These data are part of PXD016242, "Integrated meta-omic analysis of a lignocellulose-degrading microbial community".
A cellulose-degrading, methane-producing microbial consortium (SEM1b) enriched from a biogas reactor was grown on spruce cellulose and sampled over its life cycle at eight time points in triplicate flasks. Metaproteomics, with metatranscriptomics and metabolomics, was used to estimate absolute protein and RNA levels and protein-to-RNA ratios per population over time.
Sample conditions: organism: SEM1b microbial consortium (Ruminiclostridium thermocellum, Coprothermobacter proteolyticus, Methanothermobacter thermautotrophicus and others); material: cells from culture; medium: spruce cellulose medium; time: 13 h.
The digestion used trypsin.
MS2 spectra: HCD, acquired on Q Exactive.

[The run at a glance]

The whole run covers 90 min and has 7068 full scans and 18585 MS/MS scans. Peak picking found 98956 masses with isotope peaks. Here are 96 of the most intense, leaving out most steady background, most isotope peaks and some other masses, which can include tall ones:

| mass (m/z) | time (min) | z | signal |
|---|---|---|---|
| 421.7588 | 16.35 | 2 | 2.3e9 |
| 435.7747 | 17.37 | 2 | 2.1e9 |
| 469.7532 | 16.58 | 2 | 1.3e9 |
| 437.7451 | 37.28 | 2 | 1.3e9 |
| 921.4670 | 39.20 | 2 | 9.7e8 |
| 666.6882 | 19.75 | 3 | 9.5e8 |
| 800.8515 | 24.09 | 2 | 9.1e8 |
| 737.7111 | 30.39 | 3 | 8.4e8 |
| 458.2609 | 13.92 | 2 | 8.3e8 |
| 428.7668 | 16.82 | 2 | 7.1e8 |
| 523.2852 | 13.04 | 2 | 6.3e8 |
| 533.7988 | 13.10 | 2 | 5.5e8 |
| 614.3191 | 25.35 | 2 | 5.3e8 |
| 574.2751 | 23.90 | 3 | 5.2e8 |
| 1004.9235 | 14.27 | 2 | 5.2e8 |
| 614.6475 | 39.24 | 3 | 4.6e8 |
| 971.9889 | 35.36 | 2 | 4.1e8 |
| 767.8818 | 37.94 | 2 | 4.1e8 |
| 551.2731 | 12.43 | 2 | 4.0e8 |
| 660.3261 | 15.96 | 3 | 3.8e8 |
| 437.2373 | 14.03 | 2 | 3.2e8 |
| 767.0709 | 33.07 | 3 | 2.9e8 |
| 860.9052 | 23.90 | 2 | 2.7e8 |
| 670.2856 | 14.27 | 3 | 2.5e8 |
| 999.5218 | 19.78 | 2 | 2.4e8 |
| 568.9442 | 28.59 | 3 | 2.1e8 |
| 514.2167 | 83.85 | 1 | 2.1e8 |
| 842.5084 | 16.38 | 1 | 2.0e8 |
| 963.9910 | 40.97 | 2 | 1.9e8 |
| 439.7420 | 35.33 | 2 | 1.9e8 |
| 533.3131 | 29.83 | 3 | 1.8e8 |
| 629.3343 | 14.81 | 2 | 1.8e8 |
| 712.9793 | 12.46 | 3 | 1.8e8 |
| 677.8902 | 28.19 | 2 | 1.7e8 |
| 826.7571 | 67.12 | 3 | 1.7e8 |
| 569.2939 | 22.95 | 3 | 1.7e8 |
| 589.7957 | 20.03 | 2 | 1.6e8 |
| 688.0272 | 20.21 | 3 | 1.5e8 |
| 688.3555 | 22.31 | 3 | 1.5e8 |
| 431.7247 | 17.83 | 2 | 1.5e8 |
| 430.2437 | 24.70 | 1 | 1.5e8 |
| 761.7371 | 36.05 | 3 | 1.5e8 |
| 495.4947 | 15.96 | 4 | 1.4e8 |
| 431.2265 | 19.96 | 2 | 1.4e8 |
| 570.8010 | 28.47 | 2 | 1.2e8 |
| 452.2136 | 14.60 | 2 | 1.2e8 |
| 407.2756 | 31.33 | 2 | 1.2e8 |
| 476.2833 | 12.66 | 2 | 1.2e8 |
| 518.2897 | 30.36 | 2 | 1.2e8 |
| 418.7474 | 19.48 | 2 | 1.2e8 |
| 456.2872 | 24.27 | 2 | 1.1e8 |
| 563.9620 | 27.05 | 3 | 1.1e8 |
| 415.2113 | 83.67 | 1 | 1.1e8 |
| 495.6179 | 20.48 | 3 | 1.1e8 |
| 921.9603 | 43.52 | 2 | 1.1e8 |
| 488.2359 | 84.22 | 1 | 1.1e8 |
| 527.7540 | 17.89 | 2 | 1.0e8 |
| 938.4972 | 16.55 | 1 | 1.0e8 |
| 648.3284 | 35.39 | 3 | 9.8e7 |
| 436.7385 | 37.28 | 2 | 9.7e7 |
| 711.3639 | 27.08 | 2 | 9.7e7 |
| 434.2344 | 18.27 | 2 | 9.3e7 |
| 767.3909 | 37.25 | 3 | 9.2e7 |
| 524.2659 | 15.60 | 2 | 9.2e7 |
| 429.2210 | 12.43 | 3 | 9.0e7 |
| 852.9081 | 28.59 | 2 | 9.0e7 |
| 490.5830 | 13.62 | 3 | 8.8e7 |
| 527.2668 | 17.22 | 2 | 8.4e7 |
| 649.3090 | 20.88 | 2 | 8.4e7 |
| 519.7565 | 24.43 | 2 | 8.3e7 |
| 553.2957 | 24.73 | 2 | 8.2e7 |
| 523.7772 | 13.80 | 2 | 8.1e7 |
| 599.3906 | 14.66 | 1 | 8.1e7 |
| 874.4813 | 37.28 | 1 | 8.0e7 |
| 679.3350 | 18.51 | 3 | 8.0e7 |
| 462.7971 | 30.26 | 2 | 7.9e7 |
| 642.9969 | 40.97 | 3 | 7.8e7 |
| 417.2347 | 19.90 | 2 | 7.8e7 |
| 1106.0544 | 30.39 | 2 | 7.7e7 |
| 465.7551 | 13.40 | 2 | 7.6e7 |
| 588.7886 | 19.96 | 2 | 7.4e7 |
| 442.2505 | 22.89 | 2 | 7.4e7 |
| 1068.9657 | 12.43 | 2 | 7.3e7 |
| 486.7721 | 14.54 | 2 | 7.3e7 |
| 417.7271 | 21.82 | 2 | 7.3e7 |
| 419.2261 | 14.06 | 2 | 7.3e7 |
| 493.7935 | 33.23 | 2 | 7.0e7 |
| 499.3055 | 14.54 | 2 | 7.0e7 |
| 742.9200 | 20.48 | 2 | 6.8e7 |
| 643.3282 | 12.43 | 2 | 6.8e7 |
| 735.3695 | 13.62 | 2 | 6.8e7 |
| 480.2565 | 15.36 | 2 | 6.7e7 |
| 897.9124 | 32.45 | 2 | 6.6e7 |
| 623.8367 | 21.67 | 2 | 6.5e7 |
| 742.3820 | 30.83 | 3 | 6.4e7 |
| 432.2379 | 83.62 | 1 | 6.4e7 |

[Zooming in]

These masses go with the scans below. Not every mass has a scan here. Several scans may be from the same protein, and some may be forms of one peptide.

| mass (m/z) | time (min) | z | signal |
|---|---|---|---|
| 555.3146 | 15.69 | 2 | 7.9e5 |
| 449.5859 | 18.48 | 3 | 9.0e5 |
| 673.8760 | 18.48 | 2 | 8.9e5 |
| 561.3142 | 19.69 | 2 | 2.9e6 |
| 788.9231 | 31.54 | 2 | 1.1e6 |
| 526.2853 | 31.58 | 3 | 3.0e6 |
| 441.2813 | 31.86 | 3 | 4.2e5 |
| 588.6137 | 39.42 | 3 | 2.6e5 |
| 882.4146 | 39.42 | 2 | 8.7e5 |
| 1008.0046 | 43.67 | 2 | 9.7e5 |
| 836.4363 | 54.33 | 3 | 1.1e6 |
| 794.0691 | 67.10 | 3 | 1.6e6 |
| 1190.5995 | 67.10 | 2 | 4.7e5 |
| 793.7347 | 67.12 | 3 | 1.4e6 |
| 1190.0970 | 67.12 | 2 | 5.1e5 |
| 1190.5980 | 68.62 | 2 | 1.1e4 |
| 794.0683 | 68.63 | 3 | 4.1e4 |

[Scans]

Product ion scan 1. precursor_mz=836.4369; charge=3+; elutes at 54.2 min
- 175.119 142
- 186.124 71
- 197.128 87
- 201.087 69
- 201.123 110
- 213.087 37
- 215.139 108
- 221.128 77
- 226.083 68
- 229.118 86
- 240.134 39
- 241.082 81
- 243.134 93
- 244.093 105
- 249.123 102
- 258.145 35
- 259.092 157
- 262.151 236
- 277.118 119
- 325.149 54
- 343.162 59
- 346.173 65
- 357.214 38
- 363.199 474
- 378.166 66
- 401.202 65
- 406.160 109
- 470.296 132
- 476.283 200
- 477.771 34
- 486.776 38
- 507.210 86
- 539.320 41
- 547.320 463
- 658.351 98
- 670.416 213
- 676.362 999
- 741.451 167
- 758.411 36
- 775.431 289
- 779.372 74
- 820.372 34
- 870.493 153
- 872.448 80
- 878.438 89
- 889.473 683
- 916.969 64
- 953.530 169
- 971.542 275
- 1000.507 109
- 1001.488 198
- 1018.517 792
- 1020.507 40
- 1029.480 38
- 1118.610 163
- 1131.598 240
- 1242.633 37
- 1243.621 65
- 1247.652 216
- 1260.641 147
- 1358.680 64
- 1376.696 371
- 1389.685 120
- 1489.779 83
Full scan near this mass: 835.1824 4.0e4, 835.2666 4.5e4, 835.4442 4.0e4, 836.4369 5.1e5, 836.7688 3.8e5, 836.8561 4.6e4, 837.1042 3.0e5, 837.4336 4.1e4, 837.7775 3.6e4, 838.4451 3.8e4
Top hit: KEVLSLAETFEEIENVEAITSR [confident, 99%]
Fragment ions: 175.12 -> y1 | 197.13 -> internal IT-H2O | 201.09 -> internal AE | 201.12 -> internal LS | 215.14 -> internal IT | 221.13 -> internal TF-CO | 226.08 -> internal EN-H2O | 229.12 -> internal EV | 240.13 -> b2-H2O | 241.08 -> internal EE-H2O | 243.13 -> internal EI | 244.09 -> internal EN | 249.12 -> internal TF | 258.15 -> b2 | 259.09 -> internal EE | 262.15 -> y2 | 277.12 -> internal FE | 325.15 -> internal ENV-H2O | 343.16 -> internal ENV | 346.17 -> y3-NH3 | 357.21 -> b3 | 363.20 -> y3 | 378.17 -> internal ETF | 401.20 -> internal SLAE | 406.16 -> internal FEE | 470.30 -> b4 | 476.28 -> y4 | 507.21 -> internal ETFE | 539.32 -> b5-H2O | 547.32 -> y5 | 658.35 -> y6-H2O | 670.42 -> b6 | 676.36 -> y6 | 741.45 -> b7 | 758.41 -> y7-NH3 | 775.43 -> y7 | 870.49 -> b8 | 872.45 -> y8-NH3 | 889.47 -> y8 | 953.53 -> b9-H2O | 971.54 -> b9 | 1000.51 -> y9-H2O | 1001.49 -> y9-NH3 | 1018.52 -> y9 | 1118.61 -> b10 | 1131.60 -> y10 | 1242.63 -> y11-H2O | 1243.62 -> y11-NH3 | 1247.65 -> b11 | 1260.64 -> y11 | 1358.68 -> b12-H2O | 1376.70 -> b12 | 1389.69 -> y12 | 1489.78 -> b13

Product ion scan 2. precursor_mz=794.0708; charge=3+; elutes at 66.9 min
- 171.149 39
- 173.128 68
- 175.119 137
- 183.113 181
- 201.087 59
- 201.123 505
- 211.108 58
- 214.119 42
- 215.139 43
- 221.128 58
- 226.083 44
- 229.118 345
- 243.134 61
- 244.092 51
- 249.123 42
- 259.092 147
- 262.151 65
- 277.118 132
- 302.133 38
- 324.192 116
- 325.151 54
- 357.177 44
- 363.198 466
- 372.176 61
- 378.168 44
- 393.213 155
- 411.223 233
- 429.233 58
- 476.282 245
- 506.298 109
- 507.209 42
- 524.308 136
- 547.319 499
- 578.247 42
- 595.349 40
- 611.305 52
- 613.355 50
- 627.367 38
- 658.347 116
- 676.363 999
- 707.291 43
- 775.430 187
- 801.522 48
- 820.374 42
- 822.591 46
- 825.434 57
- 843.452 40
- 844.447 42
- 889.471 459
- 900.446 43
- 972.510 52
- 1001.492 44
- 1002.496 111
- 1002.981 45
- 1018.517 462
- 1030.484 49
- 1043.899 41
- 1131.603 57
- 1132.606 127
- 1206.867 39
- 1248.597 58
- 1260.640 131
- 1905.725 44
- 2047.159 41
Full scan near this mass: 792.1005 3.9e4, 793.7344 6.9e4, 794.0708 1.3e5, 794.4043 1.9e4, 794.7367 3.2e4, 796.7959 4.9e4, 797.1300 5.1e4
Top hit: EVLSLAETFEEIENVEAITSR with an M+1 precursor [confident, 99%]
Fragment ions: 175.12 -> y1 | 201.09 -> internal AE | 201.12 -> a2 | 211.11 -> b2-H2O | 214.12 -> internal NV | 215.14 -> internal IT | 221.13 -> internal TF-CO | 226.08 -> internal EN-H2O | 229.12 -> b2 | 243.13 -> internal EI | 244.09 -> internal EN | 249.12 -> internal TF | 259.09 -> internal EE | 262.15 -> y2 | 277.12 -> internal FE | 302.13 -> internal AET | 324.19 -> b3-H2O | 357.18 -> internal IEN | 363.20 -> y3 | 372.18 -> internal EEI | 378.17 -> internal ETF | 411.22 -> b4-H2O | 429.23 -> b4 | 476.28 -> y4 | 507.21 -> internal ETFE | 524.31 -> b5-H2O | 547.32 -> y5 | 595.35 -> b6-H2O | 613.36 -> b6 | 658.35 -> y6-H2O | 676.36 -> y6 | 775.43 -> y7 | 825.43 -> b8-H2O | 843.45 -> b8 | 889.47 -> y8 | 972.51 -> b9-H2O | 1001.49 -> y9-NH3 | 1002.50 -> y9-NH3 13C | 1018.52 -> y9 | 1131.60 -> y10 | 1132.61 -> y10 13C | 1248.60 -> b11 | 1260.64 -> y11

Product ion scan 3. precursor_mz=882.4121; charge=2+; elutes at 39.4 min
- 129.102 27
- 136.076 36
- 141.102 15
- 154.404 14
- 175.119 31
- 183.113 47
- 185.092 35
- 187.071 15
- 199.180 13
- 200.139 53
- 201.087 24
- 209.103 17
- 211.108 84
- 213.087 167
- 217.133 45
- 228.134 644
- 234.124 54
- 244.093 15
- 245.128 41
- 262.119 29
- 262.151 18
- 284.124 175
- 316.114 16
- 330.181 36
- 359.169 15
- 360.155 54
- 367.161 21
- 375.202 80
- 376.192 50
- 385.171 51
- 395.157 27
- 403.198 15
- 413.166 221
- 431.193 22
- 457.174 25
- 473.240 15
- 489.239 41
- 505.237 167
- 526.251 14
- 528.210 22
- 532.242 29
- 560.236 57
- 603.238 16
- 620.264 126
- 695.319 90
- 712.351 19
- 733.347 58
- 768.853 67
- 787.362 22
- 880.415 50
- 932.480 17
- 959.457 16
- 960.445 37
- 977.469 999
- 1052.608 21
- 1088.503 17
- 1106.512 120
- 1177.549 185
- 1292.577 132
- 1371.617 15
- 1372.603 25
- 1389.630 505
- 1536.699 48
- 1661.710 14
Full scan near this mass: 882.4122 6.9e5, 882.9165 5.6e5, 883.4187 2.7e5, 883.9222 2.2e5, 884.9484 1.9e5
Top hit: INFPDAEPFIDENSR [fairly confident, 90%]
Fragment ions: 175.12 -> y1 | 185.09 -> internal PD-CO | 187.07 -> internal DA | 200.14 -> a2 | 201.09 -> internal AE | 211.11 -> b2-NH3 | 213.09 -> internal PD | 217.13 -> internal FP-CO | 228.13 -> b2 | 234.12 -> internal NF-CO | 244.09 -> internal EN | 245.13 -> internal FP | 262.12 -> internal NF | 262.15 -> y2 | 284.12 -> internal PDA | 316.11 -> internal DAE | 359.17 -> y3-NH3 | 360.16 -> internal FPD | 375.20 -> b3 | 376.19 -> y3 | 413.17 -> internal PDAE | 431.19 -> internal FPDA | 473.24 -> internal PFID | 489.24 -> y8++ | 505.24 -> y4 | 603.24 -> y5-NH3 | 620.26 -> y5 | 695.32 -> y12++ | 733.35 -> y6 | 768.85 -> y13++ | 787.36 -> b7 | 880.42 -> y7 | 959.46 -> y8-H2O | 960.45 -> y8-NH3 | 977.47 -> y8 | 1088.50 -> y9-H2O | 1106.51 -> y9 | 1177.55 -> y10 | 1292.58 -> y11 | 1371.62 -> b12-NH3 | 1372.60 -> y12-NH3 | 1389.63 -> y12 | 1536.70 -> y13

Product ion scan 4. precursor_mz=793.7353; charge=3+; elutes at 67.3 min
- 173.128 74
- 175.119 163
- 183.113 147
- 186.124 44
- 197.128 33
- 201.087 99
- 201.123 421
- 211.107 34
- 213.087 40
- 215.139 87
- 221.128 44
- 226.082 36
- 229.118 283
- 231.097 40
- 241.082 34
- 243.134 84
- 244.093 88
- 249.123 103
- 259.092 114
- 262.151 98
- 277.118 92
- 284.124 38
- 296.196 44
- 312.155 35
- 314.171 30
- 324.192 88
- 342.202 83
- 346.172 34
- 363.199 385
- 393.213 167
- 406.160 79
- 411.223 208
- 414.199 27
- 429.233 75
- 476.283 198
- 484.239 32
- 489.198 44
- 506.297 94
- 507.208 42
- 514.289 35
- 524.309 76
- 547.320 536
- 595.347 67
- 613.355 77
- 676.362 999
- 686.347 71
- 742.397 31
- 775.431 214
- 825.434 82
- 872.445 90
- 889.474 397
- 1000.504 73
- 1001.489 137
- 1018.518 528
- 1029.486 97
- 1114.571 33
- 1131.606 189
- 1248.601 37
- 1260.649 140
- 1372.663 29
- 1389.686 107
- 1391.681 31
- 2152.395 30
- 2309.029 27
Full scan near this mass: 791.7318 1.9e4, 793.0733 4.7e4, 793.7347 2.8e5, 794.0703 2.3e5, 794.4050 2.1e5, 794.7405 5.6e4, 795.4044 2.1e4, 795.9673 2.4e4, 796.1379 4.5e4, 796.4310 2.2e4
Relative to scan 1, the neutral mass is about 128.10 Da lighter. Shared peaks include scan 1's y5, y6, y7, y8, y9, y10, y11 and y12. Shifted by that mass: scan 1's b7 to 613.36 (b6 here), b8 to 742.40 (b7 here), b12 to 1248.60 (b11 here).
Top hit: EVLSLAETFEEIENVEAITSR [confident, 99%]
Fragment ions: 175.12 -> y1 | 197.13 -> internal IT-H2O | 201.09 -> internal AE | 201.12 -> a2 | 211.11 -> b2-H2O | 213.09 -> internal ET-H2O | 215.14 -> internal IT | 221.13 -> internal TF-CO | 226.08 -> internal EN-H2O | 229.12 -> b2 | 231.10 -> internal ET | 241.08 -> internal EE-H2O | 243.13 -> internal EI | 244.09 -> internal EN | 249.12 -> internal TF | 259.09 -> internal EE | 262.15 -> y2 | 277.12 -> internal FE | 314.17 -> internal LAE | 324.19 -> b3-H2O | 342.20 -> b3 | 346.17 -> y3-NH3 | 363.20 -> y3 | 406.16 -> internal FEE | 411.22 -> b4-H2O | 414.20 -> internal NVEA | 429.23 -> b4 | 476.28 -> y4 | 507.21 -> internal ETFE | 524.31 -> b5-H2O | 547.32 -> y5 | 595.35 -> b6-H2O | 613.36 -> b6 | 676.36 -> y6 | 686.35 -> y12-H2O++ | 742.40 -> b7 | 775.43 -> y7 | 825.43 -> b8-H2O | 872.45 -> y8-NH3 | 889.47 -> y8 | 1000.50 -> y9-H2O | 1001.49 -> y9-NH3 | 1018.52 -> y9 | 1114.57 -> y10-NH3 | 1131.61 -> y10 | 1248.60 -> b11 | 1260.65 -> y11 | 1372.66 -> y12-NH3 | 1389.69 -> y12

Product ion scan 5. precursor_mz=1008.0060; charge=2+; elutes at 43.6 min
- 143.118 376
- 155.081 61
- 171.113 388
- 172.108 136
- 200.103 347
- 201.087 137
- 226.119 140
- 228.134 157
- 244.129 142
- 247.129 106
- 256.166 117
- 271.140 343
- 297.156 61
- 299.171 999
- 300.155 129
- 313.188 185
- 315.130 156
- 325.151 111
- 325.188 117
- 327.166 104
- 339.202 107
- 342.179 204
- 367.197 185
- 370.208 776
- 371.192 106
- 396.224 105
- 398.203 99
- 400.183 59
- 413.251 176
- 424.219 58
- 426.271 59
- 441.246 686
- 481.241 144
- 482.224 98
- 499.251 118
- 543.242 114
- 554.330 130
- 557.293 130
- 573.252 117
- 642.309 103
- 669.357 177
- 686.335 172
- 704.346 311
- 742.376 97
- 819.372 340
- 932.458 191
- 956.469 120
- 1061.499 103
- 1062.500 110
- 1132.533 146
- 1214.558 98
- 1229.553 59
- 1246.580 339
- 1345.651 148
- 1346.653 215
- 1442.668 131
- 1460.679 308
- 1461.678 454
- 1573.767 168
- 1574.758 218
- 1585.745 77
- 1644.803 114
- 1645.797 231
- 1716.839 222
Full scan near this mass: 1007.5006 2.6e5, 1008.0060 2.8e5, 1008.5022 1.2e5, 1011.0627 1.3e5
Top hit: AVQAALDVNAELDKAEEDL with an M+1 precursor [confident, 99%]
Fragment ions: 143.12 -> a2 | 171.11 -> b2 | 172.11 -> internal QA-CO | 200.10 -> internal QA | 201.09 -> internal AE | 228.13 -> internal VQ | 244.13 -> internal DK | 247.13 -> y2 | 256.17 -> internal AAL | 271.14 -> internal QAA | 299.17 -> b3 | 300.16 -> internal ALD | 315.13 -> internal NAE | 370.21 -> b4 | 371.19 -> internal AALD | 400.18 -> internal DVNA | 413.25 -> a5 | 424.22 -> b5-NH3 | 441.25 -> b5 | 554.33 -> b6 | 669.36 -> b7 | 686.34 -> y6-H2O | 704.35 -> y6 | 819.37 -> y7 | 932.46 -> y8 | 1061.50 -> y9 | 1062.50 -> y9 13C | 1132.53 -> y10 | 1229.55 -> y11-NH3 | 1246.58 -> y11 | 1345.65 -> y12 | 1346.65 -> y12 13C | 1442.67 -> y13-H2O | 1460.68 -> y13 | 1461.68 -> y13 13C | 1573.77 -> y14 | 1574.76 -> y14 13C | 1644.80 -> y15 | 1645.80 -> y15 13C

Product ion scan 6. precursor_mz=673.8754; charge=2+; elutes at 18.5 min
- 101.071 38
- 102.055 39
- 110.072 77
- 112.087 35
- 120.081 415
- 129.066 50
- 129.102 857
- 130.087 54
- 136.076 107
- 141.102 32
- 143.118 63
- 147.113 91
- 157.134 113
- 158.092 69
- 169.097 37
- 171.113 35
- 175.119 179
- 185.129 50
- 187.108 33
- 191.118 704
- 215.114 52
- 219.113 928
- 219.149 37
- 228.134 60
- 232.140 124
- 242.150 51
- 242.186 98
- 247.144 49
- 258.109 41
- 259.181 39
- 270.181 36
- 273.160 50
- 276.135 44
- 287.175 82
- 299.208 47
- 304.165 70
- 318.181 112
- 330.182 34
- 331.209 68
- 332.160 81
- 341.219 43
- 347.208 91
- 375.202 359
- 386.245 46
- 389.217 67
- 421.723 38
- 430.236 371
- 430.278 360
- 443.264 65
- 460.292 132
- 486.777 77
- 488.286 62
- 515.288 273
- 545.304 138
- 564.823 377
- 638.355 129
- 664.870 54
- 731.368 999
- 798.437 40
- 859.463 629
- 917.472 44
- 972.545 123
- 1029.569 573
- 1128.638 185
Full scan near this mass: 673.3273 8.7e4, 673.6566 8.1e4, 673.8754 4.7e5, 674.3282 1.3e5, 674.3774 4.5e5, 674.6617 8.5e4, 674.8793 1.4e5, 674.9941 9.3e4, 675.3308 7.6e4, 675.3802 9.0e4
Top hit: AFVGLKGEDVVGR [confident, 99%]
Fragment ions: 102.06 -> imm E | 112.09 -> imm R-NH3 | 120.08 -> imm F | 143.12 -> internal GL-CO | 158.09 -> y1-NH3 | 171.11 -> internal GL | 175.12 -> y1 | 191.12 -> a2 | 215.11 -> y2-NH3 | 219.11 -> b2 | 219.15 -> internal FV-CO | 232.14 -> y2 | 242.19 -> internal LK | 247.14 -> internal FV | 270.18 -> internal VGL | 299.21 -> internal GLK | 304.17 -> internal FVG | 318.18 -> b3 | 331.21 -> y3 | 347.21 -> a4 | 375.20 -> b4 | 421.72 -> y8-NH3++ | 430.24 -> y8++ | 430.28 -> y4 | 460.29 -> a5 | 486.78 -> y9++ | 488.29 -> b5 | 515.29 -> y10++ | 545.30 -> y5 | 564.82 -> y11++ | 638.36 -> y12++ | 664.87 -> prec-H2O++ | 731.37 -> y7 | 859.46 -> y8 | 917.47 -> b9 | 972.55 -> y9 | 1029.57 -> y10 | 1128.64 -> y11

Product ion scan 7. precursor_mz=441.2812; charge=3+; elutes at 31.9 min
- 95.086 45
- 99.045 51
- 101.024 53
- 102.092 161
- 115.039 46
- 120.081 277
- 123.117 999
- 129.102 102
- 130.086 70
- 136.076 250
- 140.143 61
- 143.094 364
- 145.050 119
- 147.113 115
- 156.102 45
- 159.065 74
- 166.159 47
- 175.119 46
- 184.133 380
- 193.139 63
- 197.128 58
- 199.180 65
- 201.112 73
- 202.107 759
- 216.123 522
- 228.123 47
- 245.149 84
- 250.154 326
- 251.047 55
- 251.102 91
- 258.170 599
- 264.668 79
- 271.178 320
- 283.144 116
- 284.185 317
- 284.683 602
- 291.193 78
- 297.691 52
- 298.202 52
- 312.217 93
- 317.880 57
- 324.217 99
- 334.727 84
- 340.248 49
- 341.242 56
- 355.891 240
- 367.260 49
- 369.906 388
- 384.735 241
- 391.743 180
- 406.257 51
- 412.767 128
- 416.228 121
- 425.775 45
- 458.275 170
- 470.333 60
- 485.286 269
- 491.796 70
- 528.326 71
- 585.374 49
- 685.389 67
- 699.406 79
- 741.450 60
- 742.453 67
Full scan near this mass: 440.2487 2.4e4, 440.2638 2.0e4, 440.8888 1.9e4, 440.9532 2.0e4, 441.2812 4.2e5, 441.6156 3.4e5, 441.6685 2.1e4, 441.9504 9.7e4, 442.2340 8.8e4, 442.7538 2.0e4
Top hit: unidentified

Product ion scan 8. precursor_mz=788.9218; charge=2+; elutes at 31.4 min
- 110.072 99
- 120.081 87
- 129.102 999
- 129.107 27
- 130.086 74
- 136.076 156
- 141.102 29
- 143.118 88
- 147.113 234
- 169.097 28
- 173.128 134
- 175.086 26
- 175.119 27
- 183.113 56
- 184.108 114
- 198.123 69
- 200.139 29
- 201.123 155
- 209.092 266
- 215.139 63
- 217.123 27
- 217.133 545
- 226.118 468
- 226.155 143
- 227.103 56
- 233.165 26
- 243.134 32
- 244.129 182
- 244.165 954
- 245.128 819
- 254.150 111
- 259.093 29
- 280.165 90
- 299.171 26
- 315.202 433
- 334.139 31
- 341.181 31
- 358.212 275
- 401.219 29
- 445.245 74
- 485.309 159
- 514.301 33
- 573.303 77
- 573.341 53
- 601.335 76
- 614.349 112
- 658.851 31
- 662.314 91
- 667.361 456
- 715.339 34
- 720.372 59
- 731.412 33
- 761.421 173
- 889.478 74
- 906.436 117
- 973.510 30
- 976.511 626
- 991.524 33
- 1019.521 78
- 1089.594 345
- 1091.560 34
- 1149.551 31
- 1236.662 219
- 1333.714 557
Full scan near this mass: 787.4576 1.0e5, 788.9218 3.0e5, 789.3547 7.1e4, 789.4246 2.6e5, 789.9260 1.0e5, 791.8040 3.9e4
Top hit: DKPFISQFEGIAPK [confident, 99%]
Fragment ions: 120.08 -> imm F | 129.10 -> y1-H2O | 130.09 -> y1-NH3 | 141.10 -> internal AP-CO | 147.11 -> y1 | 169.10 -> internal AP | 173.13 -> internal IS-CO | 183.11 -> internal IS-H2O | 201.12 -> internal IS | 217.13 -> internal PF-CO | 226.12 -> b2-H2O | 226.16 -> y2-H2O | 227.10 -> b2-NH3 | 244.13 -> b2 | 244.17 -> y2 | 245.13 -> internal PF | 315.20 -> y3 | 334.14 -> internal FEG | 341.18 -> b3 | 358.21 -> internal PFI | 445.25 -> y8++ | 485.31 -> y5 | 573.30 -> internal PFISQ | 573.34 -> a5 | 601.34 -> b5 | 614.35 -> y6 | 658.85 -> y12-NH3++ | 667.36 -> y12++ | 720.37 -> internal PFISQF | 731.41 -> y13++ | 761.42 -> y7 | 889.48 -> y8 | 976.51 -> y9 | 1089.59 -> y10 | 1149.55 -> b10 | 1236.66 -> y11 | 1333.71 -> y12

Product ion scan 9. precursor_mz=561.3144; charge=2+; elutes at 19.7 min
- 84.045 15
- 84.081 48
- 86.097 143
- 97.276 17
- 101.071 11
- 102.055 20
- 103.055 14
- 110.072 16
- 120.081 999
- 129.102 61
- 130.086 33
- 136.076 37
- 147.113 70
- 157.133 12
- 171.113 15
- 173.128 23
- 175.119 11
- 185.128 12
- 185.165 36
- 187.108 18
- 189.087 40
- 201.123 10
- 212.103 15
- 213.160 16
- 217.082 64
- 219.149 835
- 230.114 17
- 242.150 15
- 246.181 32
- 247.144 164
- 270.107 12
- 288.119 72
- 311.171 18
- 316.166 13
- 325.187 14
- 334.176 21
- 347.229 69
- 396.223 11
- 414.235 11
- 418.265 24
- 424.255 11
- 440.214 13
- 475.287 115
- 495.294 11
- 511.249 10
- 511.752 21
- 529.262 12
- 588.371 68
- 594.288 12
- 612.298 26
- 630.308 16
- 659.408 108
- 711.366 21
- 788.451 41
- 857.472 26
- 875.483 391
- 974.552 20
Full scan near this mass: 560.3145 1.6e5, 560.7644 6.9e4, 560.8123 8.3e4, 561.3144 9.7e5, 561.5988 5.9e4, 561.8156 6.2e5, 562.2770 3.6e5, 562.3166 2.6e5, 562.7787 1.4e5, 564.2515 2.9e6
Top hit: FVSEALGATVK [confident, 99%]
Fragment ions: 84.05 -> imm E-H2O | 84.08 -> imm K-NH3 | 86.10 -> imm L/I | 102.06 -> imm E | 120.08 -> imm F | 129.10 -> y1-H2O | 130.09 -> y1-NH3 | 147.11 -> y1 | 157.13 -> internal AL-CO | 171.11 -> internal LG | 173.13 -> internal TV-CO | 185.13 -> internal AL | 187.11 -> internal VS | 189.09 -> internal SE-CO | 201.12 -> internal TV | 212.10 -> internal GAT-H2O | 217.08 -> internal SE | 219.15 -> a2 | 230.11 -> internal GAT | 242.15 -> internal ALG | 246.18 -> y2 | 247.14 -> b2 | 270.11 -> internal SEA-H2O | 288.12 -> internal SEA | 316.17 -> b3-H2O | 334.18 -> b3 | 347.23 -> y3 | 418.27 -> y4 | 475.29 -> y5 | 588.37 -> y6 | 659.41 -> y7 | 788.45 -> y8 | 857.47 -> y9-H2O | 875.48 -> y9 | 974.55 -> y10

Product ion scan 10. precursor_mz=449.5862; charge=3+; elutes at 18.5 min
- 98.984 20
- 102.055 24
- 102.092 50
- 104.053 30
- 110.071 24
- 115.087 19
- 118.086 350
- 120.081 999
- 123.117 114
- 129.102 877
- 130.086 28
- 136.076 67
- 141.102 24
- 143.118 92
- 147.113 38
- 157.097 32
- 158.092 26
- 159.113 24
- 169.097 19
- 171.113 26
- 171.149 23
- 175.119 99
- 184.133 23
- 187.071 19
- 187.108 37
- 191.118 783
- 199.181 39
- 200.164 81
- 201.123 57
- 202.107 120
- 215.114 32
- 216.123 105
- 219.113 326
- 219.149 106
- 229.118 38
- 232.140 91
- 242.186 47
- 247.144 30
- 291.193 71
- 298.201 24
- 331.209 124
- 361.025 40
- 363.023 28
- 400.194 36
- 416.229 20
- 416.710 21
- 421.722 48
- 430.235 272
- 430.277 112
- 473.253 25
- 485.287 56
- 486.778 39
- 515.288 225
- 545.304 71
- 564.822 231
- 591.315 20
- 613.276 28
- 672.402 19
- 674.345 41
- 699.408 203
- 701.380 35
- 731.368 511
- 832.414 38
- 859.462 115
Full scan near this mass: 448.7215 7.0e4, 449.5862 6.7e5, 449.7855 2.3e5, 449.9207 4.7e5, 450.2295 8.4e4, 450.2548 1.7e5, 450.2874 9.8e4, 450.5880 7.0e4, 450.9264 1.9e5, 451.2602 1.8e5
Same neutral mass as scan 6, in a different charge state and at about the same time. Recurring here: scan 6's y4, y5, y7, y8, y8++, y9++, y10++ and y11++.
Top hit: AFVGLKGEDVVGR [confident, 99%]
Fragment ions: 102.06 -> imm E | 120.08 -> imm F | 129.10 -> internal VG-CO | 143.12 -> internal GL-CO | 157.10 -> internal VG | 158.09 -> y1-NH3 | 171.11 -> internal GL | 175.12 -> y1 | 187.07 -> internal GE | 191.12 -> a2 | 215.11 -> y2-NH3 | 219.11 -> b2 | 219.15 -> internal FV-CO | 232.14 -> y2 | 242.19 -> internal LK | 247.14 -> internal FV | 331.21 -> y3 | 421.72 -> y8-NH3++ | 430.24 -> y8++ | 430.28 -> y4 | 486.78 -> y9++ | 515.29 -> y10++ | 545.30 -> y5 | 564.82 -> y11++ | 674.35 -> y6 | 731.37 -> y7 | 859.46 -> y8

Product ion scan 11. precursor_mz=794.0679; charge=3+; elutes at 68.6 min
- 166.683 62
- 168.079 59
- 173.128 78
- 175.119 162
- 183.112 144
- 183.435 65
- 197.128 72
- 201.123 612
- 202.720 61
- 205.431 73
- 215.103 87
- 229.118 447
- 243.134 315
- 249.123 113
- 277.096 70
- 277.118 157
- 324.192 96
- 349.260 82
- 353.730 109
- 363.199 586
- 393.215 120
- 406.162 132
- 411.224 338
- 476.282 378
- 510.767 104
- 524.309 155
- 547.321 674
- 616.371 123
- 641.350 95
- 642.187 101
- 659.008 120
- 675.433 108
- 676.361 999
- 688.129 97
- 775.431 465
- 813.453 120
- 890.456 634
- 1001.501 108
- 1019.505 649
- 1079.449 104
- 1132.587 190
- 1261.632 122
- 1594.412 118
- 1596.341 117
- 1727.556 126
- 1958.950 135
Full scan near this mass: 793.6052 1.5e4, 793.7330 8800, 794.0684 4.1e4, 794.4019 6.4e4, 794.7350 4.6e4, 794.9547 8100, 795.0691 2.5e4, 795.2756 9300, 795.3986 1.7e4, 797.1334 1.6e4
Relative to scan 4, this peptide measures about 1.00 Da heavier. Recurring here: scan 4's b2, y1, y3, y4, y5, y6 and y7. Moved by the same mass: scan 4's y8 to 890.46, y9 to 1019.51, y10 to 1132.59, y11 to 1261.63.
Top hit: EVLSLAETFEEIEN(deam)VEAITSR [confident, 99%]
Fragment ions: 175.12 -> y1 | 201.12 -> a2 | 215.10 -> internal N(deam)V | 229.12 -> b2 | 243.13 -> internal EI | 249.12 -> internal TF | 277.12 -> internal FE | 324.19 -> b3-H2O | 363.20 -> y3 | 406.16 -> internal FEE | 411.22 -> b4-H2O | 476.28 -> y4 | 524.31 -> b5-H2O | 547.32 -> y5 | 676.36 -> y6 | 775.43 -> y7 | 890.46 -> y8 | 1001.50 -> y9-H2O | 1019.51 -> y9 | 1132.59 -> y10 | 1261.63 -> y11

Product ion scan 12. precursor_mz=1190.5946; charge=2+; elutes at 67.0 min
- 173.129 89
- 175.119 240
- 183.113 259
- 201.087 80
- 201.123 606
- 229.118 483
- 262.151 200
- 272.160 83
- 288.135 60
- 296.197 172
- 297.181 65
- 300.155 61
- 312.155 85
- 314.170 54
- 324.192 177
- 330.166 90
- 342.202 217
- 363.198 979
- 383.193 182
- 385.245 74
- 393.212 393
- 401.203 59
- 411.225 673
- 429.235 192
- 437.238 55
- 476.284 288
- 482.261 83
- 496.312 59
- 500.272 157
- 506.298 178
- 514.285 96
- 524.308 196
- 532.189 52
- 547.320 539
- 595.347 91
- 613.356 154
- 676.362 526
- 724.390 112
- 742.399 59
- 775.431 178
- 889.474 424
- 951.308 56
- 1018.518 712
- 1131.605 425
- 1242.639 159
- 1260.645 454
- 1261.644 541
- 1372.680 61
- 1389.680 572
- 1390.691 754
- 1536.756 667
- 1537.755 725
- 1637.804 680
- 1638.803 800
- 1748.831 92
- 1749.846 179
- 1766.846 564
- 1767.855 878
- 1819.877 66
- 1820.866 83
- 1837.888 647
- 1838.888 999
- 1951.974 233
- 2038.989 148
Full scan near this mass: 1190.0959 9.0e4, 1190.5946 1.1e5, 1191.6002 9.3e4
Top hit: EVLSLAETFEEIENVEAITSR with an M+1 precursor [fairly confident, 85%]
Fragment ions: 175.12 -> y1 | 201.09 -> internal AE | 201.12 -> a2 | 229.12 -> b2 | 262.15 -> y2 | 272.16 -> internal SLA | 300.16 -> internal VEA | 314.17 -> internal LAE | 324.19 -> b3-H2O | 342.20 -> b3 | 363.20 -> y3 | 385.25 -> internal LSLA | 401.20 -> internal SLAE | 411.23 -> b4-H2O | 429.24 -> b4 | 476.28 -> y4 | 524.31 -> b5-H2O | 547.32 -> y5 | 595.35 -> b6-H2O | 613.36 -> b6 | 676.36 -> y6 | 724.39 -> b7-H2O | 742.40 -> b7 | 775.43 -> y7 | 889.47 -> y8 | 1018.52 -> y9 | 1131.61 -> y10 | 1242.64 -> y11-H2O | 1260.65 -> y11 | 1261.64 -> y11 13C | 1389.68 -> y12 | 1390.69 -> y12 13C | 1536.76 -> y13 | 1537.76 -> y13 13C | 1637.80 -> y14 | 1638.80 -> y14 13C | 1748.83 -> y15-H2O | 1749.85 -> y15-H2O 13C | 1766.85 -> y15 | 1767.86 -> y15 13C | 1819.88 -> y16-H2O | 1820.87 -> y16-NH3 | 1837.89 -> y16 | 1838.89 -> y16 13C

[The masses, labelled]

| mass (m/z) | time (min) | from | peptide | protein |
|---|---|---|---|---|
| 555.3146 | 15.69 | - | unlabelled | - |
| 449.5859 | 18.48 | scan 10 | AFVGLKGEDVVGR | rnfG |
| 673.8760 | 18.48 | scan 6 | AFVGLKGEDVVGR | rnfG |
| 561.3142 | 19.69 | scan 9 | FVSEALGATVK | Copper amine oxidase-like domain-containing protein (A3DGG9) |
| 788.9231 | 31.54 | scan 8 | DKPFISQFEGIAPK | rnfG |
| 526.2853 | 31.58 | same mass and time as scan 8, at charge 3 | DKPFISQFEGIAPK | rnfG |
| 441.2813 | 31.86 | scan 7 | unlabelled | - |
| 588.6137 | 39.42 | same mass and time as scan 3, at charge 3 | INFPDAEPFIDENSR | Copper amine oxidase-like domain-containing protein (A3DGG9) |
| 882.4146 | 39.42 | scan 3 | INFPDAEPFIDENSR | Copper amine oxidase-like domain-containing protein (A3DGG9) |
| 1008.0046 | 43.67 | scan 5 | AVQAALDVNAELDKAEEDL with an M+1 precursor | rnfG |
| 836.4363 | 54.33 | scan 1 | KEVLSLAETFEEIENVEAITSR | rnfG |
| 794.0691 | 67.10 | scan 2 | EVLSLAETFEEIENVEAITSR with an M+1 precursor | rnfG |
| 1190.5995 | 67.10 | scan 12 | EVLSLAETFEEIENVEAITSR with an M+1 precursor | rnfG |
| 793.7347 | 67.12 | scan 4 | EVLSLAETFEEIENVEAITSR | rnfG |
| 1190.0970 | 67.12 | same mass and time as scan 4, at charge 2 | EVLSLAETFEEIENVEAITSR | rnfG |
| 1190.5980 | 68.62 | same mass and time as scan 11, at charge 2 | EVLSLAETFEEIEN(deam)VEAITSR | rnfG |
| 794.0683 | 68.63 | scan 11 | EVLSLAETFEEIEN(deam)VEAITSR | rnfG |

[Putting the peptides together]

- Scans 1, 2, 4, 5, 6, 8, 10, 11 and 12: 5 peptides of Ion-translocating oxidoreductase complex subunit G (rnfG, A3DI55, Acetivibrio thermocellus). These scans cover residues 46-67, 77-89, 134-147 and 179-197 of its 197 residues.
- Scans 3 and 9: 2 peptides of Copper amine oxidase-like domain-containing protein (Cthe_1827, A3DGG9, Acetivibrio thermocellus). These scans cover residues 38-52 and 121-131 of its 323 residues.